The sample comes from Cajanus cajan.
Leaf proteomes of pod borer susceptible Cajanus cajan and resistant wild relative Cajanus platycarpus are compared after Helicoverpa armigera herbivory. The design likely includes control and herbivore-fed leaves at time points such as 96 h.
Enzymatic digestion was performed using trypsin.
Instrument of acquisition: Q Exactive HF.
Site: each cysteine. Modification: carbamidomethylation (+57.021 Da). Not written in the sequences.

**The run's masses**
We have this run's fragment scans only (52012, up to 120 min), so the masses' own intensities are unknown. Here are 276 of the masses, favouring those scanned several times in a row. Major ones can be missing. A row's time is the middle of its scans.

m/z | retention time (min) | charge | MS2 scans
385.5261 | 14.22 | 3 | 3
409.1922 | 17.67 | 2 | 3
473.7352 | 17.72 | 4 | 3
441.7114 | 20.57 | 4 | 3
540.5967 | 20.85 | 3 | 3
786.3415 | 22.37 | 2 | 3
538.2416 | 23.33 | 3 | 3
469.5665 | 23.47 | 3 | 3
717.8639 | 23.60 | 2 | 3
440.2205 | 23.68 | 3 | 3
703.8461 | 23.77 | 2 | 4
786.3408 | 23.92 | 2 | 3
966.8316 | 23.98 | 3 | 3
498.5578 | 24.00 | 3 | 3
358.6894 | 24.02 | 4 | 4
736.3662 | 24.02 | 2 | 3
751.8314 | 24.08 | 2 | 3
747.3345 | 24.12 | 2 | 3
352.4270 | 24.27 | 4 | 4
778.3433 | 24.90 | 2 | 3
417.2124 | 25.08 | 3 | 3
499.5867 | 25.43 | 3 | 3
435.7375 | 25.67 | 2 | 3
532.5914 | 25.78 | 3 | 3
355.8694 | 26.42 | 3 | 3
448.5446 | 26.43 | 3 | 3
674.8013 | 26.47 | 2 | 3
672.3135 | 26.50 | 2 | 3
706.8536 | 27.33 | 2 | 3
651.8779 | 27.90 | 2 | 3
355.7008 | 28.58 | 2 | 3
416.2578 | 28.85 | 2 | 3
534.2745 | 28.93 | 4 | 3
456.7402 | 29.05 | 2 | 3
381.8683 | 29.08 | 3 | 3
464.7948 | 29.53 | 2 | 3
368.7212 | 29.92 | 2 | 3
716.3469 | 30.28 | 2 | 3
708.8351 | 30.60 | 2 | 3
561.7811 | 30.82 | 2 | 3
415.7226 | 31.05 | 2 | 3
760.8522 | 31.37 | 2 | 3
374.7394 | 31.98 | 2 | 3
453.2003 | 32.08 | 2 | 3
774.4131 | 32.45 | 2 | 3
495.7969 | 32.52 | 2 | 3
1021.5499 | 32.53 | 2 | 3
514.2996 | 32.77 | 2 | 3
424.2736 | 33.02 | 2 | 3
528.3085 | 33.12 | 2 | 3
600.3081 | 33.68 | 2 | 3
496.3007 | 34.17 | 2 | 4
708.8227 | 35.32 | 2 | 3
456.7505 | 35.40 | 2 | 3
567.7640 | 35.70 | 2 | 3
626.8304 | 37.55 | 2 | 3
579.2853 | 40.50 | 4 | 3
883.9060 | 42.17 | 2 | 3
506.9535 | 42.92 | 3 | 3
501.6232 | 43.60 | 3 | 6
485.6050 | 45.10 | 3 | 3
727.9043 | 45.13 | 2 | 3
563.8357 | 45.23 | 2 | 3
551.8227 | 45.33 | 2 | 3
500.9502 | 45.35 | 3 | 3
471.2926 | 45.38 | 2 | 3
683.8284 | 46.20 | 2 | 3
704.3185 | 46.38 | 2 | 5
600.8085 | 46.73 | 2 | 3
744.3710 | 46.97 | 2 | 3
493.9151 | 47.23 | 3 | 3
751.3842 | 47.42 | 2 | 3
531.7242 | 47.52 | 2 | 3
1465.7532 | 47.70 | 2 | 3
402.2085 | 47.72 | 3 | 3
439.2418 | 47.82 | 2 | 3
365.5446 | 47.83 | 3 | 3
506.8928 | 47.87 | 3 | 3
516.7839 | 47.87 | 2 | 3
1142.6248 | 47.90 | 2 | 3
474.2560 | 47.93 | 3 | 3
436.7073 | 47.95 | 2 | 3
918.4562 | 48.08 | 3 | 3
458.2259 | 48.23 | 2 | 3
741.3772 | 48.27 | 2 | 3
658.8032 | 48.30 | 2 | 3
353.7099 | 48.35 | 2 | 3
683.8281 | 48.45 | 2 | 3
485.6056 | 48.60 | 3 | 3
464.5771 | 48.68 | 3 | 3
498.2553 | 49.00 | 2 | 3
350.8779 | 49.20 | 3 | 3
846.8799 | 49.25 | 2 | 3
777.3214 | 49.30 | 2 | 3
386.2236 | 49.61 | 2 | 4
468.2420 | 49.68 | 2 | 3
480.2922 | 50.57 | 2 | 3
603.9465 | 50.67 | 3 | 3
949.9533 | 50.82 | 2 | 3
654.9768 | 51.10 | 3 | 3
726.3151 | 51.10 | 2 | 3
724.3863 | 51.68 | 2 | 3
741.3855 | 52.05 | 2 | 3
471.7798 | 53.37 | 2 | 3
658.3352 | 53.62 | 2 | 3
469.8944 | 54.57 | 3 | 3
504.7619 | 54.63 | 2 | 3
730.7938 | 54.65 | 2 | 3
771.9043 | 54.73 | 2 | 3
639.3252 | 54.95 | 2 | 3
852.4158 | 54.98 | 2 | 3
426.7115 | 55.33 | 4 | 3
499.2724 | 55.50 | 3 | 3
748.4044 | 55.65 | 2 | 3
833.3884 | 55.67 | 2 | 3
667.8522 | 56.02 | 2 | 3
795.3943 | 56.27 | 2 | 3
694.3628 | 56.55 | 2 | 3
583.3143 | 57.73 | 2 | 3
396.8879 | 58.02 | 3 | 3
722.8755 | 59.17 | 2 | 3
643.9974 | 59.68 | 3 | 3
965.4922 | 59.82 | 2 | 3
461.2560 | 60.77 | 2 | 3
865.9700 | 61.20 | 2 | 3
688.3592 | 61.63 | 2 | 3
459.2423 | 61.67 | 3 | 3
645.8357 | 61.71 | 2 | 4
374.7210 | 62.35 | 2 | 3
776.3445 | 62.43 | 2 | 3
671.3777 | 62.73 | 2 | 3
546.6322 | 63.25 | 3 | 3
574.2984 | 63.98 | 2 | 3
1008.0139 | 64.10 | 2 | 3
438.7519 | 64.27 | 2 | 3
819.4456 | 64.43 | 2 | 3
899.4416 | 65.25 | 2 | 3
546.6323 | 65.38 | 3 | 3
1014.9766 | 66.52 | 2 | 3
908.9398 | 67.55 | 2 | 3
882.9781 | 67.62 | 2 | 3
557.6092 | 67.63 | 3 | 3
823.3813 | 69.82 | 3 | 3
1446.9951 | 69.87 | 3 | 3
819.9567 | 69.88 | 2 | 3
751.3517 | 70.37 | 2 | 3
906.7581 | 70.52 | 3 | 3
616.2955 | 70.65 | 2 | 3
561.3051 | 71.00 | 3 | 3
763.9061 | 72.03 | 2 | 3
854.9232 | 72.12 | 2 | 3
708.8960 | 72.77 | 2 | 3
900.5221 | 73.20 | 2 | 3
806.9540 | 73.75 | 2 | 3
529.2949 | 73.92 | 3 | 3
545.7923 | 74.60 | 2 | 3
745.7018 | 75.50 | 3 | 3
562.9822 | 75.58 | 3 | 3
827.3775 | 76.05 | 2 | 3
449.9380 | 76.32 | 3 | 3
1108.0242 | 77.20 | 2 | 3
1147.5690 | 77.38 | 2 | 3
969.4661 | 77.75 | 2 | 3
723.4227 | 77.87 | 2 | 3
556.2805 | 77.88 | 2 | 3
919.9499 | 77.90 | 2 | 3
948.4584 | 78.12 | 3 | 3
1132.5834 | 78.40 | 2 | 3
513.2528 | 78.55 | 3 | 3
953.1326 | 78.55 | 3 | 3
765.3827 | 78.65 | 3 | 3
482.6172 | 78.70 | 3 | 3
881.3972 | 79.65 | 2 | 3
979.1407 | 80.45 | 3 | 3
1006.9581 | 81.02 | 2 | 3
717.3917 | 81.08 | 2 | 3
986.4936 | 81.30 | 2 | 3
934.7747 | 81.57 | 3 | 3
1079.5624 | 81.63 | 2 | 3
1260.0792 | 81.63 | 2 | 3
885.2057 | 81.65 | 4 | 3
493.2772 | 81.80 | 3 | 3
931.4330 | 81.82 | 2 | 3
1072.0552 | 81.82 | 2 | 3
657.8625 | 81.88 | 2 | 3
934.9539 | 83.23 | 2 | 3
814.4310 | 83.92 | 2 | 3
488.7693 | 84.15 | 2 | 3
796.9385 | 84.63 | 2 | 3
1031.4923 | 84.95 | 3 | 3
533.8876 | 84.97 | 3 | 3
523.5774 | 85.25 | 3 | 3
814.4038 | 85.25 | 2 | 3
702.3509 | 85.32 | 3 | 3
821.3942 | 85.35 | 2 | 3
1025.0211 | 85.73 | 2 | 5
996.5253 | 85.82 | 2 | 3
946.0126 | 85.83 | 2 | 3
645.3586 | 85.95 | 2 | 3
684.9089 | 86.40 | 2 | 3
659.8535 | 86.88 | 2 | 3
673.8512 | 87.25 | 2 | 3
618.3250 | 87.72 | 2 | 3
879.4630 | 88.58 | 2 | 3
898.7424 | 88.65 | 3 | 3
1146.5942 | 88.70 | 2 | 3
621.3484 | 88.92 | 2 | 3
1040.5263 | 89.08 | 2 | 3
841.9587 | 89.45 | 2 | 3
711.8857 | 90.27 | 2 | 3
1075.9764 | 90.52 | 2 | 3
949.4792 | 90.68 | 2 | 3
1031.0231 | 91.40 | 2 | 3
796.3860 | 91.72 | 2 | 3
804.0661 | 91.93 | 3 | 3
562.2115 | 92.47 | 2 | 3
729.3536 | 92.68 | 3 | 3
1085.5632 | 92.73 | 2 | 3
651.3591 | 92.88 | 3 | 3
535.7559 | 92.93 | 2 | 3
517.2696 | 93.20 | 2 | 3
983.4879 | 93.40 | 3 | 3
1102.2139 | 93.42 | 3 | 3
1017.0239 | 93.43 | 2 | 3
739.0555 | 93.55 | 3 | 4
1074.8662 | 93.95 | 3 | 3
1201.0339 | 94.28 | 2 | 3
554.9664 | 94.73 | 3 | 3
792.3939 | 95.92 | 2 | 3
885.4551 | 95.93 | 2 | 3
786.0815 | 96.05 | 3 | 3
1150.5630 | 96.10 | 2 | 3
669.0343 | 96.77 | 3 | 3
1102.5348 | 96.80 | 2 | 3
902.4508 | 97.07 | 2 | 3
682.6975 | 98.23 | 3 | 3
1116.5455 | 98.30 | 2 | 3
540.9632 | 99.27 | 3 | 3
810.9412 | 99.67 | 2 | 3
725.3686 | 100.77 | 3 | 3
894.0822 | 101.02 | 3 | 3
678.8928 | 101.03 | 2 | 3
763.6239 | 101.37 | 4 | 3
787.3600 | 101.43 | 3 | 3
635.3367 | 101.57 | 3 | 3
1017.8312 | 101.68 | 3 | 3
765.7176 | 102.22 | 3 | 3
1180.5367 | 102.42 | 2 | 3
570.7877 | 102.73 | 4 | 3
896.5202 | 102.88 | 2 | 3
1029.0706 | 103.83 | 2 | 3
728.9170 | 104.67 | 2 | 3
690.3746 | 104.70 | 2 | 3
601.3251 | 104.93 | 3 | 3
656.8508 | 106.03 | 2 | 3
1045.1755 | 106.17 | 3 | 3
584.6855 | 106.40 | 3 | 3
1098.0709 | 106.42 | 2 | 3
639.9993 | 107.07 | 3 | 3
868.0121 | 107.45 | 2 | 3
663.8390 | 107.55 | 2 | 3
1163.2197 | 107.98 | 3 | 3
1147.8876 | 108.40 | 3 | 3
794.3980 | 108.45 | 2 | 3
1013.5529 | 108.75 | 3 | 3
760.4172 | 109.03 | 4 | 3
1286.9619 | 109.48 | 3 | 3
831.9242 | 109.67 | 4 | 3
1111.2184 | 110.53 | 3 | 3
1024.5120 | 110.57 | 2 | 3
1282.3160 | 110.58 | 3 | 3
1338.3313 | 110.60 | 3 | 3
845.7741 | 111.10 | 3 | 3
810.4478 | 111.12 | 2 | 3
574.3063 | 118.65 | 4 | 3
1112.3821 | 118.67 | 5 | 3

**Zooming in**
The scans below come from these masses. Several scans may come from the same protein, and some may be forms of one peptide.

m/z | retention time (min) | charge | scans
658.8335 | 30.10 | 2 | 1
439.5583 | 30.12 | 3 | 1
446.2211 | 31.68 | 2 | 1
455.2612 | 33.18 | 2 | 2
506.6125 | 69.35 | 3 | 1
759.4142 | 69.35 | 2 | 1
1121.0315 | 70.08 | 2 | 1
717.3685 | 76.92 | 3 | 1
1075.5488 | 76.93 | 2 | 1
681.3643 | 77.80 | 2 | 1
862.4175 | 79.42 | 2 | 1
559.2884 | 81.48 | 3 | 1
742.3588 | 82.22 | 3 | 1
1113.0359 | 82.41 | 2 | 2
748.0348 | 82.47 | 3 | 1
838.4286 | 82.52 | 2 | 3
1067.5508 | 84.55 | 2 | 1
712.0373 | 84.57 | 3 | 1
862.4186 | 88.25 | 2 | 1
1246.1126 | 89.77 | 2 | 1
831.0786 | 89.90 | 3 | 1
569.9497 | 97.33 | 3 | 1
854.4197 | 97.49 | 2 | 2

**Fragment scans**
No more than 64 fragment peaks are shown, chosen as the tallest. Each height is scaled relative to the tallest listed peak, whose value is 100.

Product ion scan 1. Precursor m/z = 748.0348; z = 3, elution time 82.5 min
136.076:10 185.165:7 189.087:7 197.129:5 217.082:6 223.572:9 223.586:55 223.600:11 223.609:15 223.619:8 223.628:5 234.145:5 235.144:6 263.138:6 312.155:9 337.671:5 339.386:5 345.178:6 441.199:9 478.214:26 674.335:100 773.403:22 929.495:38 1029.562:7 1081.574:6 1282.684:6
Leading candidate: TSDNM[+15.9949]VYVASEVGVVPVDESK with an M+1 precursor
Confidence in the match: 0.85
Source protein: glutamate synthase (ferredoxin) (KK1_032080, A0A151RUY7)
Fragment assignments: [(674.335, "y6"), (929.495, "y9"), (478.214, "y4"), (773.403, "y7"), (136.076, "Imm-Y"), (312.155, "internal PVD"), (441.199, "internal PVDE"), (189.087, "b2"), (235.144, "internal VY-CO"), (345.178, "y3-H2O"), (263.138, "internal VY"), (217.082, "internal SE"), (197.129, "internal VP"), (234.145, "y2"), (337.671, "y6(2+)")]

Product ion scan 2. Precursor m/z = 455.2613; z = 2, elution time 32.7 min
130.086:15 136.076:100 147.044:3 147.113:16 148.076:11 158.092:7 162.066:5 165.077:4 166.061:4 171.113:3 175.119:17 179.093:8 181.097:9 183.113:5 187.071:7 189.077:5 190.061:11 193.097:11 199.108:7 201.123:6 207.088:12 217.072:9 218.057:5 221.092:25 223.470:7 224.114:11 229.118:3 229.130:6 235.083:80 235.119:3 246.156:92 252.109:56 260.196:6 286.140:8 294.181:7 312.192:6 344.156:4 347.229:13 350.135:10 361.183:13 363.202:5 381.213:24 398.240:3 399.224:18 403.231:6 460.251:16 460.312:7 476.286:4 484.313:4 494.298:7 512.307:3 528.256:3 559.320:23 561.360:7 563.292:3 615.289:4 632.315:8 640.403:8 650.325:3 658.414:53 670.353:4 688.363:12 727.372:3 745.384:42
Leading candidate: NHPTLSIK
Confidence in the match: 0.99
Source protein: glutamate synthase (ferredoxin) (KK1_032080, A0A151RUY7)
Fragment assignments: [(235.083, "b2-NH3"), (252.109, "b2"), (658.414, "y6"), (399.224, "internal PTLS"), (147.113, "y1"), (130.086, "y1-NH3"), (347.229, "y3"), (224.114, "a2"), (640.403, "y6-H2O"), (632.315, "b6-H2O"), (561.360, "y5"), (460.312, "y4"), (294.181, "internal PTL-H2O"), (260.196, "y2"), (312.192, "internal PTL"), (650.325, "b6"), (563.292, "b5"), (398.240, "y7(2+)"), (512.307, "internal PTLSI")]

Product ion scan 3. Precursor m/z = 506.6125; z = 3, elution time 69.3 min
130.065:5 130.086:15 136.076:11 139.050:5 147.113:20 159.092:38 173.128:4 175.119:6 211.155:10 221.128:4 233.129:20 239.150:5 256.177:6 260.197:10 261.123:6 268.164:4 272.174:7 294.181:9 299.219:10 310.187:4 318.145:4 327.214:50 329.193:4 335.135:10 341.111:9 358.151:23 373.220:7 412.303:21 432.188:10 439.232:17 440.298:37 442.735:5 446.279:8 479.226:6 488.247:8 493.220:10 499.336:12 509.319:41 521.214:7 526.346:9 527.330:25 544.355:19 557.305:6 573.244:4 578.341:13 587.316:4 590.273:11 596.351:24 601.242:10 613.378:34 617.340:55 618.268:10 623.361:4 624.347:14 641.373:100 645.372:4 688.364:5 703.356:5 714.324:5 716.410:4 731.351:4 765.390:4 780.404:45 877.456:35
Leading candidate: RVALSNPYGNWIK
Confidence in the match: 0.99
Source protein: glutamate synthase (ferredoxin) (KK1_032080, A0A151RUY7)
Fragment assignments: [(641.373, "b6"), (617.340, "y5"), (327.214, "b3"), (780.404, "y6"), (509.319, "b5-H2O"), (159.092, "Imm-W"), (440.298, "b4"), (877.456, "y7"), (613.378, "a6"), (527.330, "b5"), (358.151, "internal GNW"), (412.303, "a4"), (233.129, "internal PY-CO"), (147.113, "y1"), (439.232, "y7(2+)"), (130.086, "y1-NH3"), (624.347, "b6-NH3"), (499.336, "a5"), (136.076, "Imm-Y"), (618.268, "internal PYGNW"), (299.219, "a3"), (260.197, "y2"), (432.188, "internal NPYG"), (335.135, "internal YGN"), (446.279, "y3"), (521.214, "internal YGNW"), (261.123, "internal PY"), (256.177, "b2"), (239.150, "b2-NH3"), (442.735, "b8-NH3(2+)"), (623.361, "b6-H2O"), (731.351, "internal PYGNWI"), (318.145, "internal PYG"), (310.187, "b3-NH3")]

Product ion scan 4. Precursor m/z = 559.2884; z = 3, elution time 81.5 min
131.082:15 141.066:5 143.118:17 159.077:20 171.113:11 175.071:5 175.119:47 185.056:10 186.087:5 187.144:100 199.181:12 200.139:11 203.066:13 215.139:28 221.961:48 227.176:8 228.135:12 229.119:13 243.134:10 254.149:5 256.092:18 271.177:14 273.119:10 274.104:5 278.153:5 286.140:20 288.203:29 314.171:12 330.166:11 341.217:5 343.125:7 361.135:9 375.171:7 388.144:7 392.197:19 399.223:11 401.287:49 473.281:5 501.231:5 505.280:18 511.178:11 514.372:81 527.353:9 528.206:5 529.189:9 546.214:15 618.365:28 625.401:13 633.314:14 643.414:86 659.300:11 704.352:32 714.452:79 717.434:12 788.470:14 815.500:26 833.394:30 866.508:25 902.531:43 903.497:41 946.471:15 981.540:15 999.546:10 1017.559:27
Leading candidate: ASDSANLDSTAELLIR
Confidence in the match: 0.99
Source protein: glutamate synthase (ferredoxin) (KK1_032080, A0A151RUY7)
Fragment assignments: [(643.414, "y5"), (514.372, "y4"), (714.452, "y6"), (401.287, "y3"), (175.119, "y1"), (902.531, "y8"), (288.203, "y2"), (215.139, "internal EL-CO"), (1017.559, "y9"), (815.500, "y7"), (159.077, "b2"), (256.092, "b3-H2O"), (546.214, "b6"), (131.082, "a2"), (271.177, "y2-NH3"), (625.401, "y5-H2O"), (203.066, "internal SD"), (229.119, "internal LD"), (314.171, "internal AEL"), (228.135, "internal NL"), (199.181, "internal LL-CO"), (659.300, "b7"), (200.139, "internal NL-CO"), (243.134, "internal EL"), (185.056, "internal SD-H2O"), (273.119, "internal SAN"), (999.546, "y9-H2O"), (361.135, "b4"), (529.189, "b6-NH3"), (227.176, "internal LL"), (343.125, "b4-H2O"), (388.144, "internal DSAN"), (528.206, "b6-H2O"), (141.066, "b2-H2O"), (175.071, "internal SD-CO"), (274.104, "b3"), (186.087, "internal AN")]

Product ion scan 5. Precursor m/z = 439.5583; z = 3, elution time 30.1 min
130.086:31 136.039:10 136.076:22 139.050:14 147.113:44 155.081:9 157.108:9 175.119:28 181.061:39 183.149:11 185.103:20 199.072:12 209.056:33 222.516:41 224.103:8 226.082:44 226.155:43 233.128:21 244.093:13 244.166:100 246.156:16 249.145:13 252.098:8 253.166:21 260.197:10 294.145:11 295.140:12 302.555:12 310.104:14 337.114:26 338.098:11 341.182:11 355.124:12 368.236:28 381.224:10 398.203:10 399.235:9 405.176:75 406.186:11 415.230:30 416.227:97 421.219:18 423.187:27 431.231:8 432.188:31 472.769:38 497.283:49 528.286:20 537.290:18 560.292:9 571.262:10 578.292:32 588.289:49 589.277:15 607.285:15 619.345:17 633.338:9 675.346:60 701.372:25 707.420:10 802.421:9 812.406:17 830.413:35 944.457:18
Leading candidate: ENEIRPYGNPK
Confidence in the match: 0.99
Source protein: glutamate synthase (ferredoxin) (KK1_032080, A0A151RUY7)
Fragment assignments: [(244.166, "y2"), (416.227, "y7(2+)"), (675.346, "y6"), (147.113, "y1"), (226.082, "b2-H2O"), (226.155, "y2-H2O"), (472.769, "y8(2+)"), (578.292, "y5"), (130.086, "y1-NH3"), (432.188, "internal PYGN"), (415.230, "y4"), (136.076, "Imm-Y"), (528.286, "y9-H2O(2+)"), (537.290, "y9(2+)"), (244.093, "b2"), (355.124, "b3-H2O"), (341.182, "y3-NH3"), (381.224, "internal EIR-H2O"), (398.203, "y4-NH3"), (399.235, "internal EIR")]

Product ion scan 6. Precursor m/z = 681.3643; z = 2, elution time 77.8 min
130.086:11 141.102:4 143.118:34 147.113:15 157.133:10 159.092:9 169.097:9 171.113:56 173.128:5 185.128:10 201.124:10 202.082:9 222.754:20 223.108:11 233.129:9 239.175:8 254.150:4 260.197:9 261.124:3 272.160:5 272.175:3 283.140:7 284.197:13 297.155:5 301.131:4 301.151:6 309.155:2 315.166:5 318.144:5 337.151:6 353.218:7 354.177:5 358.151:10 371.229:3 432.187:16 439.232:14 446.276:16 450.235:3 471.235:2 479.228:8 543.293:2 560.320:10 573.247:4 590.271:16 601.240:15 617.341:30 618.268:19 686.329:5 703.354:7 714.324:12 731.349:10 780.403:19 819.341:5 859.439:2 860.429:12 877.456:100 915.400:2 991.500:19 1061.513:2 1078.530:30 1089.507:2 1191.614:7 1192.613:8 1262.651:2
Compared with scan 3, this peptide measures about 156.10 Da lighter. Recurring here: scan 3's y1, y2, y3, y5, y6, y7 and y7(2+). Moved by the same mass: that scan's b3 to 171.113 (b2 here), b4 to 284.197 (b3 here), b5 to 371.229 (b4 here).
Leading candidate: VALSNPYGNWIK
Confidence in the match: 0.99
Source protein: glutamate synthase (ferredoxin) (KK1_032080, A0A151RUY7)
Fragment assignments: [(877.456, "y7"), (171.113, "b2"), (143.118, "a2"), (617.341, "y5"), (1078.530, "y9"), (618.268, "internal PYGNW"), (991.500, "y8"), (780.403, "y6"), (432.187, "internal NPYG"), (446.276, "y3"), (147.113, "y1"), (439.232, "y7(2+)"), (284.197, "b3"), (860.429, "y7-NH3"), (130.086, "y1-NH3"), (358.151, "internal GNW"), (731.349, "internal PYGNWI"), (560.320, "y4"), (201.124, "internal LS"), (185.128, "internal AL"), (157.133, "internal AL-CO"), (159.092, "Imm-W"), (260.197, "y2"), (233.129, "internal PY-CO"), (202.082, "internal SN"), (1192.613, "y10 isotope"), (353.218, "b4-H2O"), (1191.614, "y10"), (173.128, "internal LS-CO"), (272.160, "internal ALS"), (297.155, "internal LSN-H2O"), (318.144, "internal PYG"), (315.166, "internal LSN"), (254.150, "internal ALS-H2O"), (301.131, "internal NW"), (371.229, "b4"), (261.124, "internal PY"), (1061.513, "y9-NH3"), (471.235, "internal GNWI"), (1262.651, "y11"), (543.293, "y4-NH3")]

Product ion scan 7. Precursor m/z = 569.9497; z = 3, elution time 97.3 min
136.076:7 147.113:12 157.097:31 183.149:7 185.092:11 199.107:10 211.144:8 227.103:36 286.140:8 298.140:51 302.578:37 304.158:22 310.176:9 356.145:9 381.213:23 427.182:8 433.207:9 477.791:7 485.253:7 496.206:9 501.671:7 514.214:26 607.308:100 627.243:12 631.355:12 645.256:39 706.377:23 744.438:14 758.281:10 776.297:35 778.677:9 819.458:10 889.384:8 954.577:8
Leading candidate: SPEEAMMILVPEAYK
Confidence in the match: 0.99
Source protein: glutamate synthase (ferredoxin) (KK1_032080, A0A151RUY7)
Fragment assignments: [(607.308, "y5"), (298.140, "internal PEA"), (645.256, "b6"), (227.103, "internal PE"), (776.297, "b7"), (157.097, "a2"), (514.214, "b5"), (706.377, "y6"), (381.213, "y3"), (304.158, "y5(2+)"), (627.243, "b6-H2O"), (147.113, "y1"), (185.092, "b2"), (199.107, "internal PE-CO"), (758.281, "b7-H2O"), (819.458, "y7"), (310.176, "y2"), (356.145, "internal PEE"), (496.206, "b5-H2O"), (286.140, "a3"), (889.384, "b8"), (427.182, "internal PEEA"), (136.076, "Imm-Y")]

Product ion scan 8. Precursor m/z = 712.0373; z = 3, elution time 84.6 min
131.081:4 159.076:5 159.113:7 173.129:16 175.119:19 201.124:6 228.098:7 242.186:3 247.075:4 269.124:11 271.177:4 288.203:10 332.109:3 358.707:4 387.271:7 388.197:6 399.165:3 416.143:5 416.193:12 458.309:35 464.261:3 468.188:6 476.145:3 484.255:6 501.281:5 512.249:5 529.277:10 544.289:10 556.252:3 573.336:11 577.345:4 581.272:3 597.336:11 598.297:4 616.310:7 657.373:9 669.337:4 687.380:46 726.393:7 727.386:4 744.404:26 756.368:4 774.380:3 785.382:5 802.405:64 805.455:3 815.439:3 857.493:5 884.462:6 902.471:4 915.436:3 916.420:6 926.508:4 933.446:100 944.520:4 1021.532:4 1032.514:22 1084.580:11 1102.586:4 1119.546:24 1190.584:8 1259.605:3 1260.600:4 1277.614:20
Leading candidate: SLKPGNFLSASVMDNDAVLR
Confidence in the match: 0.99
Source protein: glutamate synthase (ferredoxin) (KK1_032080, A0A151RUY7)
Fragment assignments: [(933.446, "y8"), (802.405, "y7"), (687.380, "y6"), (458.309, "y4"), (744.404, "b7"), (1119.546, "y10"), (1032.514, "y9"), (1277.614, "y12"), (175.119, "y1"), (173.129, "a2"), (416.193, "internal PGNF"), (269.124, "internal PGN"), (1084.580, "b11-H2O"), (573.336, "y5"), (597.336, "b6"), (288.203, "y2"), (529.277, "internal PGNFL"), (1190.584, "y11"), (726.393, "b7-H2O"), (387.271, "y3"), (616.310, "internal PGNFLS"), (201.124, "b2"), (916.420, "y8-NH3"), (857.493, "b8"), (416.143, "internal DNDA"), (785.382, "y7-NH3"), (159.076, "internal SA"), (271.177, "y2-NH3"), (131.081, "internal SA-CO"), (247.075, "internal MD"), (1102.586, "b11"), (926.508, "b9-H2O"), (944.520, "b9"), (1260.600, "y12-NH3"), (1259.605, "y12-H2O"), (242.186, "internal LK"), (915.436, "y8-H2O"), (476.145, "internal MDND")]

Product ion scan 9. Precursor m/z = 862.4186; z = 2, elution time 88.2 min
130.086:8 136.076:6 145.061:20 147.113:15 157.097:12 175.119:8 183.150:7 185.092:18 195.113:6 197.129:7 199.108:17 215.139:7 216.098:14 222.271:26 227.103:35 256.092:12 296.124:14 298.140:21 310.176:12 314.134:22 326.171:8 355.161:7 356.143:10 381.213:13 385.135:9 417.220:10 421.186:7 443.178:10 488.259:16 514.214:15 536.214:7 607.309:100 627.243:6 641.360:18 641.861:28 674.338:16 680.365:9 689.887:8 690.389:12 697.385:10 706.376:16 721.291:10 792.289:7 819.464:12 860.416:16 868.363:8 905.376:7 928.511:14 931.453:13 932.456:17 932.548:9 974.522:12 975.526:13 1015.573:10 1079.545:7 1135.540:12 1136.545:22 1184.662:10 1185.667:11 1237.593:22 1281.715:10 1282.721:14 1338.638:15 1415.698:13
Compared with scan 7, this peptide measures about 16.00 Da heavier. Shared peaks include scan 7's b2, b5, y1, y2, y3, y5, y6 and y7. Moved by the same mass: scan 7's b7 to 792.289, b8 to 905.376.
Leading candidate: SPEEAMM[+15.9949]ILVPEAYK
Confidence in the match: 0.80
Other contenders: SPEEAM[+15.9949]MILVPEAYK, 0.15
Source protein: glutamate synthase (ferredoxin) (KK1_032080, A0A151RUY7)
Fragment assignments, taking the likeliest candidate: [(607.309, "y5"), (314.134, "b3"), (298.140, "internal PEA"), (185.092, "b2"), (706.376, "y6"), (514.214, "b5"), (147.113, "y1"), (296.124, "b3-H2O"), (381.213, "y3"), (310.176, "y2"), (157.097, "a2"), (819.464, "y7"), (443.178, "b4"), (356.143, "internal PEE"), (932.548, "y8"), (130.086, "y1-NH3"), (326.171, "internal VPE"), (905.376, "b8"), (792.289, "b7"), (136.076, "Imm-Y"), (627.243, "b6-H2O")]

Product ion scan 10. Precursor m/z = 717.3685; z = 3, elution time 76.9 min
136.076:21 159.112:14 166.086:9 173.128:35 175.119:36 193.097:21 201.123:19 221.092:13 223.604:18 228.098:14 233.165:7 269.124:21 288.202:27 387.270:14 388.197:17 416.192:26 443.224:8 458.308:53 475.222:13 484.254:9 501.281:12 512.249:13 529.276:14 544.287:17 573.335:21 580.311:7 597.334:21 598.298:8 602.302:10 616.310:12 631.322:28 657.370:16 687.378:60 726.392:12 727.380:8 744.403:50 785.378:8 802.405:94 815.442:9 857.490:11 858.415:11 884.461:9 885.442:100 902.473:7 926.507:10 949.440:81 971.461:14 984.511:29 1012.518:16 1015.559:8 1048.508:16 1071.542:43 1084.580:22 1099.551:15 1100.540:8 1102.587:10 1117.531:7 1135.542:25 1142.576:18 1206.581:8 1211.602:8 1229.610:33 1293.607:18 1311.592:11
Relative to scan 8, this peptide measures about 15.99 Da heavier. The peaks in common include scan 8's b11, y1, y2, y3, y4, y5, y6 and y7. Shifted by that mass: scan 8's y8 to 949.440, y9 to 1048.508, y10 to 1135.542, y11 to 1206.581, y12 to 1293.607.
Leading candidate: SLKPGNFLSASVM[+15.9949]DNDAVLR
Confidence in the match: 0.99
Source protein: glutamate synthase (ferredoxin) (KK1_032080, A0A151RUY7)
Fragment assignments: [(885.442, "y8-CH4SO"), (802.405, "y7"), (949.440, "y8"), (687.378, "y6"), (458.308, "y4"), (744.403, "b7"), (1071.542, "y10-CH4SO"), (175.119, "y1"), (173.128, "a2"), (1229.610, "y12-CH4SO"), (984.511, "y9-CH4SO"), (288.202, "y2"), (416.192, "internal PGNF"), (1135.542, "y10"), (1084.580, "b11-H2O"), (573.335, "y5"), (269.124, "internal PGN"), (597.334, "b6"), (201.123, "b2"), (1293.607, "y12"), (1142.576, "y11-CH4SO"), (1048.508, "y9"), (529.276, "internal PGNFL"), (387.270, "y3"), (475.222, "y8(2+)"), (616.310, "internal PGNFLS"), (726.392, "b7-H2O"), (857.490, "b8"), (926.507, "b9-H2O"), (1102.587, "b11"), (1206.581, "y11"), (727.380, "b7-NH3"), (785.378, "y7-NH3"), (1015.559, "b10"), (443.224, "y8-CH4SO(2+)"), (580.311, "b6-NH3"), (1117.531, "y10-H2O")]

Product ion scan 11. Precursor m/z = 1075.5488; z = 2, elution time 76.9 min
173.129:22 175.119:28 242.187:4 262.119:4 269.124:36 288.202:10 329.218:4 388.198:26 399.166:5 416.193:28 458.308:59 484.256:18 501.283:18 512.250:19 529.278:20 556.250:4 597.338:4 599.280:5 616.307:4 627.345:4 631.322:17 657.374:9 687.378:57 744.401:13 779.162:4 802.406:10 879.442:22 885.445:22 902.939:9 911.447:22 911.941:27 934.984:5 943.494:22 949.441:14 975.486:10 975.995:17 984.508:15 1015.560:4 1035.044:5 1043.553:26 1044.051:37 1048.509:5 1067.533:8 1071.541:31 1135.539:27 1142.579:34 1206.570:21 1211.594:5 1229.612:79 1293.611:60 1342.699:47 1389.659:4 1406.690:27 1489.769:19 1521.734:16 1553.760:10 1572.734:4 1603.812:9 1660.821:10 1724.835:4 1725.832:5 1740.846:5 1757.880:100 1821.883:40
Same neutral mass as scan 10, in a different charge state and at about the same time. Recurring here: scan 10's y4, y6, y7, y8, y9, y10, y11 and y12.
Leading candidate: SLKPGNFLSASVM[+15.9949]DNDAVLR
Confidence in the match: 0.99
Source protein: glutamate synthase (ferredoxin) (KK1_032080, A0A151RUY7)
Fragment assignments: [(1757.880, "y17-CH4SO"), (1229.612, "y12-CH4SO"), (1293.611, "y12"), (458.308, "y4"), (687.378, "y6"), (1342.699, "y13-CH4SO"), (1821.883, "y17"), (1044.051, "precursor-CH4SO(2+) isotope"), (269.124, "internal PGN"), (1142.579, "y11-CH4SO"), (1071.541, "y10-CH4SO"), (416.193, "internal PGNF"), (175.119, "y1"), (1406.690, "y13"), (1135.539, "y10"), (911.941, "y17(2+) isotope"), (1043.553, "precursor-CH4SO(2+)"), (173.129, "a2"), (885.445, "y8-CH4SO"), (911.447, "y17(2+)"), (943.494, "y18-CH4SO(2+)"), (879.442, "y17-CH4SO(2+)"), (1206.570, "y11"), (529.278, "internal PGNFL"), (1489.769, "y14-CH4SO"), (975.995, "y18(2+) isotope"), (984.508, "y9-CH4SO"), (949.441, "y8"), (744.401, "b7"), (1660.821, "y16-CH4SO"), (288.202, "y2"), (975.486, "y18(2+)"), (1553.760, "y14"), (802.406, "y7"), (1603.812, "y15-CH4SO"), (902.939, "y17-NH3(2+)"), (1048.509, "y9"), (1725.832, "y16 isotope"), (1389.659, "y13-NH3"), (329.218, "b3"), (1015.560, "b10"), (597.338, "b6"), (1724.835, "y16"), (616.307, "internal PGNFLS")]

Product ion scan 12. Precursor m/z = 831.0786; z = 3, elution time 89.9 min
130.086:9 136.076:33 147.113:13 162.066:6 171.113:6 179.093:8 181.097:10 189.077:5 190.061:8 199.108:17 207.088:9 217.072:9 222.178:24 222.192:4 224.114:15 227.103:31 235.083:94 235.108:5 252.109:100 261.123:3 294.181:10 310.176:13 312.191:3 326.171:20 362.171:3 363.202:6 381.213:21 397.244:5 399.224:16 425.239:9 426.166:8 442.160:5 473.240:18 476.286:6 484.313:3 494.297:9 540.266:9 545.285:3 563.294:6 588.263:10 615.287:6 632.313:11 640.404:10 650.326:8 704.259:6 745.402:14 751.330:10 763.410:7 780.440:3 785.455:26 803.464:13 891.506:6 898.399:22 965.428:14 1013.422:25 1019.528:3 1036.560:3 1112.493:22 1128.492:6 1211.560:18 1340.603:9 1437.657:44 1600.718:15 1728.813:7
Compared with scan 2, this peptide measures about 1581.71 Da heavier. Recurring here: scan 2's b2, b5, b6 and y1.
Leading candidate: NHPTLSIKYPEVVDFYDYYK
Confidence in the match: 0.99
Source protein: glutamate synthase (ferredoxin) (KK1_032080, A0A151RUY7)
Fragment assignments: [(252.109, "b2"), (235.083, "b2-NH3"), (1437.657, "y11"), (136.076, "Imm-Y"), (227.103, "internal PE"), (1013.422, "y7"), (1112.493, "y8"), (898.399, "y6"), (326.171, "internal PEV"), (1211.560, "y9"), (473.240, "y3"), (199.108, "internal PT"), (399.224, "internal PTLS"), (224.114, "a2"), (1600.718, "y12"), (745.402, "b7-H2O"), (310.176, "y2"), (147.113, "y1"), (632.313, "b6-H2O"), (751.330, "y5"), (640.404, "internal PTLSIK"), (181.097, "internal PT-H2O"), (588.263, "y4"), (294.181, "internal PTL-H2O"), (1340.603, "y10"), (540.266, "internal PEVVD"), (425.239, "internal PEVV"), (130.086, "y1-NH3"), (426.166, "internal DFY"), (650.326, "b6"), (763.410, "b7"), (1728.813, "y13"), (891.506, "b8"), (563.294, "b5"), (171.113, "internal PT-CO"), (442.160, "internal YDY"), (312.191, "internal PTL"), (1036.560, "b9-H2O"), (545.285, "b5-H2O"), (261.123, "internal YP"), (362.171, "internal VDF")]

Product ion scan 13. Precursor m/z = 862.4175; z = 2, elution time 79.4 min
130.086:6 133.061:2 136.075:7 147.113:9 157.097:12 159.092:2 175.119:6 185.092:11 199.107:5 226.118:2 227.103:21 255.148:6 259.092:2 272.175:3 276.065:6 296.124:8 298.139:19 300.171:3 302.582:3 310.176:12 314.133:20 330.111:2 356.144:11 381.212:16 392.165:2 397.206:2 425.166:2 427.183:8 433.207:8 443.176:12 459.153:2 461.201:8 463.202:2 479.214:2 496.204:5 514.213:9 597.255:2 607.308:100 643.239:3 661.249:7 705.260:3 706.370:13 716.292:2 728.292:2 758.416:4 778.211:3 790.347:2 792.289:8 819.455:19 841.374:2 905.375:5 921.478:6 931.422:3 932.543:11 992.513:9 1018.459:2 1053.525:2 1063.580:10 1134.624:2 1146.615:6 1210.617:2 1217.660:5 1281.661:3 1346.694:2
Compared with scan 7, this peptide measures about 15.99 Da heavier. The peaks in common include that scan's b2, b5, y1, y2, y3, y5, y6 and y7. Shifted by that mass: scan 7's b6 to 661.249, b7 to 792.289, b8 to 905.375.
Leading candidate: SPEEAM[+15.9949]MILVPEAYK
Confidence in the match: 0.99
Source protein: glutamate synthase (ferredoxin) (KK1_032080, A0A151RUY7)
Fragment assignments: [(607.308, "y5"), (227.103, "internal PE"), (314.133, "b3"), (819.455, "y7"), (298.139, "internal PEA"), (381.212, "y3"), (706.370, "y6"), (310.176, "y2"), (157.097, "a2"), (443.176, "b4"), (185.092, "b2"), (932.543, "y8"), (356.144, "internal PEE"), (1063.580, "y9"), (147.113, "y1"), (514.213, "b5"), (792.289, "b7"), (461.201, "internal PEAY"), (296.124, "b3-H2O"), (427.183, "internal PEEA"), (136.075, "Imm-Y"), (661.249, "b6"), (1146.615, "y10-CH4SO"), (130.086, "y1-NH3"), (199.107, "internal PE-CO"), (496.204, "b5-H2O"), (905.375, "b8"), (1217.660, "y11-CH4SO"), (705.260, "internal PEEAM[+15.9949]M"), (643.239, "b6-H2O"), (1281.661, "y11"), (463.202, "internal AM[+15.9949]MI"), (841.374, "b8-CH4SO"), (392.165, "internal M[+15.9949]MI"), (259.092, "internal EE"), (1018.459, "b9"), (425.166, "b4-H2O"), (1210.617, "y10"), (1053.525, "b10-CH4SO"), (397.206, "internal VPEA"), (728.292, "b7-CH4SO"), (1346.694, "y12-CH4SO")]

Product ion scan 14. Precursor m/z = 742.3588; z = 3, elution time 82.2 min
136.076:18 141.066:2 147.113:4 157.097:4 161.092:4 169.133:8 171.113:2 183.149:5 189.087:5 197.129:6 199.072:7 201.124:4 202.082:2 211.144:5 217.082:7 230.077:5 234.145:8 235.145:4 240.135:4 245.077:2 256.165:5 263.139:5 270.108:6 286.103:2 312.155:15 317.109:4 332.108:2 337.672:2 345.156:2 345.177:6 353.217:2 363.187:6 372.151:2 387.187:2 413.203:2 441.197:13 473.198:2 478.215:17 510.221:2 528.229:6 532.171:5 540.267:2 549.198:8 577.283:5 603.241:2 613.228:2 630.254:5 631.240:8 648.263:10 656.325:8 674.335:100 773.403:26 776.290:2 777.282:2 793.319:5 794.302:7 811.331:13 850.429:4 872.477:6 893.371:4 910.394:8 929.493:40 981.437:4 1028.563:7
Leading candidate: TSDNMVYVASEVGVVPVDESK
Confidence in the match: 0.99
Source protein: glutamate synthase (ferredoxin) (KK1_032080, A0A151RUY7)
Fragment assignments: [(674.335, "y6"), (929.493, "y9"), (773.403, "y7"), (136.076, "Imm-Y"), (478.215, "y4"), (312.155, "internal PVD"), (811.331, "b7"), (441.197, "internal PVDE"), (648.263, "b6"), (234.145, "y2"), (169.133, "internal VP-CO"), (549.198, "b5"), (910.394, "b8"), (631.240, "b6-NH3"), (656.325, "y6-H2O"), (217.082, "internal SE"), (1028.563, "y10"), (794.302, "b7-NH3"), (199.072, "internal SE-H2O"), (872.477, "y8"), (345.177, "y3-H2O"), (197.129, "internal VP"), (528.229, "internal PVDES"), (363.187, "y3"), (230.077, "internal DN"), (577.283, "y5"), (263.139, "internal VY"), (189.087, "b2"), (793.319, "b7-H2O"), (532.171, "b5-NH3"), (630.254, "b6-H2O"), (256.165, "internal VGV"), (317.109, "internal SDN"), (161.092, "a2"), (981.437, "b9"), (235.145, "internal VY-CO"), (157.097, "internal VG"), (147.113, "y1"), (893.371, "b8-NH3"), (202.082, "internal DN-CO"), (171.113, "internal VA"), (345.156, "internal NMV"), (245.077, "internal DE"), (353.217, "internal GVVP"), (286.103, "b3-H2O"), (337.672, "y6(2+)"), (387.187, "internal VASE"), (332.108, "internal DES")]

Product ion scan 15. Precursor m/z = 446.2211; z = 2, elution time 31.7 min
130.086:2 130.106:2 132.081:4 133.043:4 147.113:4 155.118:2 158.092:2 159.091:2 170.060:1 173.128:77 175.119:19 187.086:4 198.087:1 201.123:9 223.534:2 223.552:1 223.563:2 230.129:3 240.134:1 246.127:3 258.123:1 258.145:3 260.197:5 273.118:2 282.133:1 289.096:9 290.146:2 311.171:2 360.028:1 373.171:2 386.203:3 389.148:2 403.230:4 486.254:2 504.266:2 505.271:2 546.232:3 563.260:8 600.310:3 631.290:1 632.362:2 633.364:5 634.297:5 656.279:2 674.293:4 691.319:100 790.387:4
Leading candidate: TVGACLDR
Confidence in the match: 0.99
Source protein: glutamate synthase (ferredoxin) (KK1_032080, A0A151RUY7)
Fragment assignments: [(691.319, "y6"), (173.128, "a2"), (175.119, "y1"), (201.123, "b2"), (289.096, "internal GAC"), (563.260, "y4"), (634.297, "y5"), (403.230, "y3"), (674.293, "y6-NH3"), (133.043, "Imm-C(cam)"), (790.387, "y7"), (258.145, "b3"), (546.232, "y4-NH3"), (386.203, "y3-NH3"), (290.146, "y2"), (389.148, "internal CLD"), (273.118, "y2-NH3"), (158.092, "y1-NH3"), (311.171, "b4-H2O"), (282.133, "y4(2+)"), (240.134, "b3-H2O")]

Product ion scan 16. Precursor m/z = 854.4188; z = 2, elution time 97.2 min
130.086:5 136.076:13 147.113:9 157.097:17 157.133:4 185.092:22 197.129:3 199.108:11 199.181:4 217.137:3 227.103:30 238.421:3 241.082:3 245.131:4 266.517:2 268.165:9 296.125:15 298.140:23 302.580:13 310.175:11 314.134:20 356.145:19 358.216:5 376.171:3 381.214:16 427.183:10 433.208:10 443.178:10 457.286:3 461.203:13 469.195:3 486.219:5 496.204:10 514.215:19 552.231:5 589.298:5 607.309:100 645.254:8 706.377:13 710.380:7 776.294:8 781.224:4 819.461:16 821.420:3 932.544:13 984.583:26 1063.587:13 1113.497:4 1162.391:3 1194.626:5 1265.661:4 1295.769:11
The same neutral mass as scan 7, in a different charge state and at about the same time. Recurring here: scan 7's b6, b7, y1, y2, y3, y5, y6 and y7.
Leading candidate: SPEEAMMILVPEAYK
Confidence in the match: 0.99
Source protein: glutamate synthase (ferredoxin) (KK1_032080, A0A151RUY7)
Fragment assignments: [(607.309, "y5"), (227.103, "internal PE"), (298.140, "internal PEA"), (185.092, "b2"), (314.134, "b3"), (514.215, "b5"), (356.145, "internal PEE"), (157.097, "a2"), (381.214, "y3"), (819.461, "y7"), (296.125, "b3-H2O"), (932.544, "y8"), (136.076, "Imm-Y"), (461.203, "internal PEAY"), (706.377, "y6"), (1063.587, "y9"), (199.108, "internal PE-CO"), (310.175, "y2"), (496.204, "b5-H2O"), (443.178, "b4"), (427.183, "internal PEEA"), (147.113, "y1"), (776.294, "b7"), (645.254, "b6"), (130.086, "y1-NH3"), (589.298, "y5-H2O"), (1194.626, "y10"), (486.219, "a5"), (358.216, "internal MIL"), (245.131, "internal MI"), (1265.661, "y11"), (376.171, "internal MMI"), (457.286, "internal MILV"), (217.137, "internal MI-CO"), (197.129, "internal VP")]

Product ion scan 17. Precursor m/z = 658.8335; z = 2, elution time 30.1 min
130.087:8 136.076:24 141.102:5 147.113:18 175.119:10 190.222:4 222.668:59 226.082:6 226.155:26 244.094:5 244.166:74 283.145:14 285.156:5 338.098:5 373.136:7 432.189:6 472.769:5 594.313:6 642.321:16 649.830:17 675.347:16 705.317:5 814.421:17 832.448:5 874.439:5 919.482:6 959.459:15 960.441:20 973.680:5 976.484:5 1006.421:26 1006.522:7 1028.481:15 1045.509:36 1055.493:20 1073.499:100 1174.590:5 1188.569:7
Same neutral mass as scan 5, in a different charge state and at about the same time. Recurring here: that scan's b2, y1, y2, y6 and y8(2+).
Leading candidate: ENEIRPYGNPK
Confidence in the match: 0.99
Source protein: glutamate synthase (ferredoxin) (KK1_032080, A0A151RUY7)
Fragment assignments: [(1073.499, "b9"), (244.166, "y2"), (1045.509, "a9"), (226.155, "y2-H2O"), (136.076, "Imm-Y"), (1055.493, "b9-H2O"), (147.113, "y1"), (814.421, "y7-NH3"), (649.830, "precursor-H2O(2+)"), (642.321, "b5"), (675.347, "y6"), (959.459, "b8"), (130.087, "y1-NH3"), (373.136, "b3"), (594.313, "y10(2+)"), (226.082, "b2-H2O"), (432.189, "internal PYGN"), (244.094, "b2"), (472.769, "y8(2+)")]

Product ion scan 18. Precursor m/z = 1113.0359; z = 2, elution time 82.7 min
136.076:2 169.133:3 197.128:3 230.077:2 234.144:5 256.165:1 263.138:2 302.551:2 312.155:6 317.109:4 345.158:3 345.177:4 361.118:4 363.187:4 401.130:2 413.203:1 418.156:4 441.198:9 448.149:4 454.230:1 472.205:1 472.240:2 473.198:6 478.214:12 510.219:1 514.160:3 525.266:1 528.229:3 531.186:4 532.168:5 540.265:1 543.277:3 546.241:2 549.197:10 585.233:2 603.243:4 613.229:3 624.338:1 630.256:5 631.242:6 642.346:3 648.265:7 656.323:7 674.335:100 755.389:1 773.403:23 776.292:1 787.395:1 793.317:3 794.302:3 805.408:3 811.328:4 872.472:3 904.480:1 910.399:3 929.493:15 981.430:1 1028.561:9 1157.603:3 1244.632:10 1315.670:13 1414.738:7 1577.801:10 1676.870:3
Same neutral mass as scan 14, at another charge and at about the same time. Shared peaks include that scan's y2, y3, y4, y6, y7, y8, y9 and y10.
Leading candidate: TSDNMVYVASEVGVVPVDESK
Confidence in the match: 0.99
Source protein: glutamate synthase (ferredoxin) (KK1_032080, A0A151RUY7)
Fragment assignments: [(674.335, "y6"), (773.403, "y7"), (929.493, "y9"), (1315.670, "y13"), (478.214, "y4"), (549.197, "b5"), (1577.801, "y15"), (1244.632, "y12"), (441.198, "internal PVDE"), (1028.561, "y10"), (1414.738, "y14"), (656.323, "y6-H2O"), (648.265, "b6"), (631.242, "b6-NH3"), (312.155, "internal PVD"), (234.144, "y2"), (630.256, "b6-H2O"), (532.168, "b5-NH3"), (363.187, "y3"), (531.186, "b5-H2O"), (418.156, "b4"), (811.328, "b7"), (361.118, "internal DNM"), (317.109, "internal SDN"), (345.177, "y3-H2O"), (448.149, "internal SDNM"), (345.158, "internal NMV"), (794.302, "b7-NH3"), (528.229, "internal PVDES"), (1676.870, "y16"), (872.472, "y8"), (169.133, "internal VP-CO"), (793.317, "b7-H2O"), (910.399, "b8"), (1157.603, "y11"), (197.128, "internal VP"), (230.077, "internal DN"), (263.138, "internal VY"), (136.076, "Imm-Y"), (401.130, "b4-NH3"), (256.165, "internal VGV"), (981.430, "b9"), (755.389, "y7-H2O")]

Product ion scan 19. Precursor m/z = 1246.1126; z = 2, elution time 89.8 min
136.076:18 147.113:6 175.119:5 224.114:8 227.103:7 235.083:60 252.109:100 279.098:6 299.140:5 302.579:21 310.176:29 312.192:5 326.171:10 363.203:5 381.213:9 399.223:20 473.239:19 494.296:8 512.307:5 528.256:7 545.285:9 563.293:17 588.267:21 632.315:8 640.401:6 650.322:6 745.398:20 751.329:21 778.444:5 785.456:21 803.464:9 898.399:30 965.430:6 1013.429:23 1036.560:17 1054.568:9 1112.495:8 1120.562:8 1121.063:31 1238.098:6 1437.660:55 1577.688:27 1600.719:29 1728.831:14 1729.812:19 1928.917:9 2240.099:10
The same neutral mass as scan 12, in a different charge state and at about the same time. Recurring here: that scan's y3, y4, y5, y6, y7, y8, y11 and y12.
Leading candidate: NHPTLSIKYPEVVDFYDYYK
Confidence in the match: 0.99
Source protein: glutamate synthase (ferredoxin) (KK1_032080, A0A151RUY7)
Fragment assignments: [(252.109, "b2"), (235.083, "b2-NH3"), (1437.660, "y11"), (898.399, "y6"), (1600.719, "y12"), (310.176, "y2"), (1013.429, "y7"), (588.267, "y4"), (751.329, "y5"), (745.398, "b7-H2O"), (399.223, "internal PTLS"), (473.239, "y3"), (136.076, "Imm-Y"), (563.293, "b5"), (1036.560, "b9-H2O"), (2240.099, "y18"), (326.171, "internal PEV"), (1928.917, "y15"), (1054.568, "b9"), (545.285, "b5-H2O"), (224.114, "a2"), (1112.495, "y8"), (1120.562, "y18(2+)"), (632.315, "b6-H2O"), (227.103, "internal PE"), (640.401, "internal PTLSIK"), (650.322, "b6"), (279.098, "internal YD"), (147.113, "y1"), (512.307, "internal PTLSI"), (312.192, "internal PTL")]

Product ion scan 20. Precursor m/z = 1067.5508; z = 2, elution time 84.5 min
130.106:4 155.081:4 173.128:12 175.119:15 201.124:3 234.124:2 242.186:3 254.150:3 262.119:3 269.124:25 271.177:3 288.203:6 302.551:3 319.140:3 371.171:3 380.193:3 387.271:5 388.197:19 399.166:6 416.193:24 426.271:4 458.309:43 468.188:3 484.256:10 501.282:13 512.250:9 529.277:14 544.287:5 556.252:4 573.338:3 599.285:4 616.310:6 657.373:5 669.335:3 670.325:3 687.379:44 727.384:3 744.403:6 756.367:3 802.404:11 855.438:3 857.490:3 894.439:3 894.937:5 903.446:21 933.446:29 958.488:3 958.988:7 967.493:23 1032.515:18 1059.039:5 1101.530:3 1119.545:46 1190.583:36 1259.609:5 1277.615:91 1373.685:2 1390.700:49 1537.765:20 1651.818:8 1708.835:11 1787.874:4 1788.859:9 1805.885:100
The same neutral mass as scan 8, at another charge and at about the same time. Recurring here: that scan's y5, y6, y7, y8, y9, y10, y11 and y12.
Leading candidate: SLKPGNFLSASVMDNDAVLR
Confidence in the match: 0.99
Source protein: glutamate synthase (ferredoxin) (KK1_032080, A0A151RUY7)
Fragment assignments: [(1805.885, "y17"), (1277.615, "y12"), (1390.700, "y13"), (1119.545, "y10"), (687.379, "y6"), (458.309, "y4"), (1190.583, "y11"), (933.446, "y8"), (269.124, "internal PGN"), (416.193, "internal PGNF"), (967.493, "y18(2+)"), (903.446, "y17(2+)"), (1537.765, "y14"), (1032.515, "y9"), (175.119, "y1"), (529.277, "internal PGNFL"), (173.128, "a2"), (1708.835, "y16"), (802.404, "y7"), (1788.859, "y17-NH3"), (1651.818, "y15"), (958.988, "y18-NH3(2+)"), (288.203, "y2"), (744.403, "b7"), (616.310, "internal PGNFLS"), (1259.609, "y12-H2O"), (387.271, "y3"), (894.937, "y17-NH3(2+)"), (1059.039, "precursor-NH3(2+)"), (155.081, "internal PG"), (1787.874, "y17-H2O"), (426.271, "b4"), (271.177, "y2-NH3"), (894.439, "y17-H2O(2+)"), (242.186, "internal LK"), (573.338, "y5"), (857.490, "b8"), (958.488, "y18-H2O(2+)"), (319.140, "internal GNF"), (1101.530, "y10-H2O"), (201.124, "b2"), (727.384, "b7-NH3"), (262.119, "internal NF"), (1373.685, "y13-NH3"), (234.124, "internal NF-CO")]

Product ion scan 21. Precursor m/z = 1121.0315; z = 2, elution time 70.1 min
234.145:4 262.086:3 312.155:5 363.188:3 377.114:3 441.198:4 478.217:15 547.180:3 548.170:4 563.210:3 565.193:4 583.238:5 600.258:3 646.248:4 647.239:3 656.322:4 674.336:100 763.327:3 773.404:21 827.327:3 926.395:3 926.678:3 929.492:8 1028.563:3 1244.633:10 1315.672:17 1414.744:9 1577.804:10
Against scan 18, the neutral mass is about 15.99 Da heavier. Shared peaks include that scan's y6, y7, y9, y10, y12, y13, y14 and y15. Shifted by that mass: that scan's b5 to 565.193, b7 to 827.327, b8 to 926.395.
Leading candidate: TSDNM[+15.9949]VYVASEVGVVPVDESK
Confidence in the match: 0.99
Source protein: glutamate synthase (ferredoxin) (KK1_032080, A0A151RUY7)
Fragment assignments: [(674.336, "y6"), (773.404, "y7"), (1315.672, "y13"), (478.217, "y4"), (1244.633, "y12"), (1577.804, "y15"), (1414.744, "y14"), (929.492, "y9"), (312.155, "internal PVD"), (441.198, "internal PVDE"), (565.193, "b5"), (548.170, "b5-NH3"), (646.248, "b6-H2O"), (234.145, "y2"), (656.322, "y6-H2O"), (827.327, "b7"), (1028.563, "y10"), (363.188, "y3"), (377.114, "internal DNM[+15.9949]"), (262.086, "internal NM[+15.9949]"), (763.327, "b7-CH4SO"), (647.239, "b6-NH3"), (547.180, "b5-H2O"), (926.395, "b8")]

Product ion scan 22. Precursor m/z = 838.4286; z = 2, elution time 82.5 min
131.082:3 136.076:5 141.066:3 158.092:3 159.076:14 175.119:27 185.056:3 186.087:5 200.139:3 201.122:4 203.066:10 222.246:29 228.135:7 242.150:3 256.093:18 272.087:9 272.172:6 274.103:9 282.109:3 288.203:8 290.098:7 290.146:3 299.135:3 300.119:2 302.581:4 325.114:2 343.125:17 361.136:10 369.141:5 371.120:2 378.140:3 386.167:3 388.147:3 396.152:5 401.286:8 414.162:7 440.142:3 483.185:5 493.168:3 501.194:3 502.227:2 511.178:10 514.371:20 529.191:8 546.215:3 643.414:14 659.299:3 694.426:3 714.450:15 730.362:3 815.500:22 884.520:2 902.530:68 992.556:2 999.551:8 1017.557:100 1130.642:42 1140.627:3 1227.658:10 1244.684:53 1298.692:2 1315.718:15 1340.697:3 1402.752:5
Same neutral mass as scan 4, in a different charge state. Recurring here: scan 4's y2, y3, y4, y5, y6, y7, y8 and y9.
Leading candidate: ASDSANLDSTAELLIR
Confidence in the match: 0.99
Source protein: glutamate synthase (ferredoxin) (KK1_032080, A0A151RUY7)
Fragment assignments: [(1017.557, "y9"), (902.530, "y8"), (1244.684, "y11"), (1130.642, "y10"), (175.119, "y1"), (815.500, "y7"), (514.371, "y4"), (256.093, "b3-H2O"), (343.125, "b4-H2O"), (1315.718, "y12"), (714.450, "y6"), (159.076, "b2"), (643.414, "y5"), (361.136, "b4"), (1227.658, "y11-NH3"), (203.066, "internal SD"), (274.103, "b3"), (272.087, "internal SDS-H2O"), (401.286, "y3"), (999.551, "y9-H2O"), (529.191, "b6-NH3"), (288.203, "y2"), (290.098, "internal SDS"), (228.135, "internal NL"), (414.162, "b5-H2O"), (186.087, "internal AN"), (1402.752, "y13"), (141.066, "b2-H2O"), (185.056, "internal SD-H2O"), (131.082, "a2"), (659.299, "b7"), (546.215, "b6"), (158.092, "y1-NH3"), (200.139, "internal NL-CO"), (388.147, "internal DSAN"), (1298.692, "y12-NH3"), (884.520, "y8-H2O")]

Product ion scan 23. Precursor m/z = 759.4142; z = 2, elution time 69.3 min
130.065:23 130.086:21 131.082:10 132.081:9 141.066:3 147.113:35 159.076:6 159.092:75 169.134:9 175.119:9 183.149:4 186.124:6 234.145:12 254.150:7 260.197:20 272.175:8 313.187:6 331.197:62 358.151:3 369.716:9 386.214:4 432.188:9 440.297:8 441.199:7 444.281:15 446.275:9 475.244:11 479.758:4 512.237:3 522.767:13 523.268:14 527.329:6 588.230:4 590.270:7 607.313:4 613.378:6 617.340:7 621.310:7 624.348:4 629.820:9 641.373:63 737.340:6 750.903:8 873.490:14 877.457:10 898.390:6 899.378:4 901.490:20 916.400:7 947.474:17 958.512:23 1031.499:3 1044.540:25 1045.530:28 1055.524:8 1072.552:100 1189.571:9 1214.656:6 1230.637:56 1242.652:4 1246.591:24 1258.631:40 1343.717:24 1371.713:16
Same neutral mass as scan 3, in a different charge state and at about the same time. Recurring here: scan 3's b4, b5, b6, y1, y2, y3, y5 and y7.
Leading candidate: RVALSNPYGNWIK
Confidence in the match: 0.99
Source protein: glutamate synthase (ferredoxin) (KK1_032080, A0A151RUY7)
Fragment assignments: [(1072.552, "b10"), (159.092, "Imm-W"), (641.373, "b6"), (1230.637, "a11"), (1258.631, "b11"), (147.113, "y1"), (1343.717, "y12-H2O"), (958.512, "b9"), (130.086, "y1-NH3"), (901.490, "b8"), (260.197, "y2"), (1371.713, "b12"), (873.490, "a8"), (877.457, "y7"), (369.716, "b7(2+)"), (446.275, "y3"), (432.188, "internal NPYG"), (629.820, "b11(2+)"), (440.297, "b4"), (1055.524, "b10-NH3"), (750.903, "precursor-NH3(2+)"), (621.310, "b11-NH3(2+)"), (617.340, "y5"), (613.378, "a6"), (527.329, "b5"), (479.758, "b9(2+)"), (624.348, "b6-NH3"), (358.151, "internal GNW")]

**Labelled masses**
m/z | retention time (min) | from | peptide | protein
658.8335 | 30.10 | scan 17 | ENEIRPYGNPK | glutamate synthase (ferredoxin) (A0A151RUY7)
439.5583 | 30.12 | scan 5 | ENEIRPYGNPK | glutamate synthase (ferredoxin) (A0A151RUY7)
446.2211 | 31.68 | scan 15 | TVGACLDR | glutamate synthase (ferredoxin) (A0A151RUY7)
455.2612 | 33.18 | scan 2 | NHPTLSIK | glutamate synthase (ferredoxin) (A0A151RUY7)
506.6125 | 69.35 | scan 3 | RVALSNPYGNWIK | glutamate synthase (ferredoxin) (A0A151RUY7)
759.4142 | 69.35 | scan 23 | RVALSNPYGNWIK | glutamate synthase (ferredoxin) (A0A151RUY7)
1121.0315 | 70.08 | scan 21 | TSDNM[+15.9949]VYVASEVGVVPVDESK | glutamate synthase (ferredoxin) (A0A151RUY7)
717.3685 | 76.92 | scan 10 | SLKPGNFLSASVM[+15.9949]DNDAVLR | glutamate synthase (ferredoxin) (A0A151RUY7)
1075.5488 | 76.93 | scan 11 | SLKPGNFLSASVM[+15.9949]DNDAVLR | glutamate synthase (ferredoxin) (A0A151RUY7)
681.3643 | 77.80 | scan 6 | VALSNPYGNWIK | glutamate synthase (ferredoxin) (A0A151RUY7)
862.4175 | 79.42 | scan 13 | SPEEAM[+15.9949]MILVPEAYK | glutamate synthase (ferredoxin) (A0A151RUY7)
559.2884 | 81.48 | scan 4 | ASDSANLDSTAELLIR | glutamate synthase (ferredoxin) (A0A151RUY7)
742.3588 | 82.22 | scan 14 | TSDNMVYVASEVGVVPVDESK | glutamate synthase (ferredoxin) (A0A151RUY7)
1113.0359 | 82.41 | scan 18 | TSDNMVYVASEVGVVPVDESK | glutamate synthase (ferredoxin) (A0A151RUY7)
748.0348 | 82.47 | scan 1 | TSDNM[+15.9949]VYVASEVGVVPVDESK with an M+1 precursor | glutamate synthase (ferredoxin) (A0A151RUY7)
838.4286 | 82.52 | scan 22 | ASDSANLDSTAELLIR | glutamate synthase (ferredoxin) (A0A151RUY7)
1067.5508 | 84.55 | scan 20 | SLKPGNFLSASVMDNDAVLR | glutamate synthase (ferredoxin) (A0A151RUY7)
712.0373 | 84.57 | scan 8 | SLKPGNFLSASVMDNDAVLR | glutamate synthase (ferredoxin) (A0A151RUY7)
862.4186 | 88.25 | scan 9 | SPEEAMM[+15.9949]ILVPEAYK (site uncertain) | glutamate synthase (ferredoxin) (A0A151RUY7)
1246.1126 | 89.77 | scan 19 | NHPTLSIKYPEVVDFYDYYK | glutamate synthase (ferredoxin) (A0A151RUY7)
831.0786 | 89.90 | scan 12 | NHPTLSIKYPEVVDFYDYYK | glutamate synthase (ferredoxin) (A0A151RUY7)
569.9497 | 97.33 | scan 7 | SPEEAMMILVPEAYK | glutamate synthase (ferredoxin) (A0A151RUY7)
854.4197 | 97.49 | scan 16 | SPEEAMMILVPEAYK | glutamate synthase (ferredoxin) (A0A151RUY7)

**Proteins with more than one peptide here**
- Scans 1, 2, 3, 4, 5, 6, 7, 8, 9, 10, 11, 12, 13, 14, 15, 16, 17, 18, 19, 20, 21, 22 and 23: 10 peptides of glutamate synthase (ferredoxin) (KK1_032080, A0A151RUY7). These scans cover residues 361-387, 391-425, 444-451, 462-482, 513-525 and 530-549 of its 1617 residues.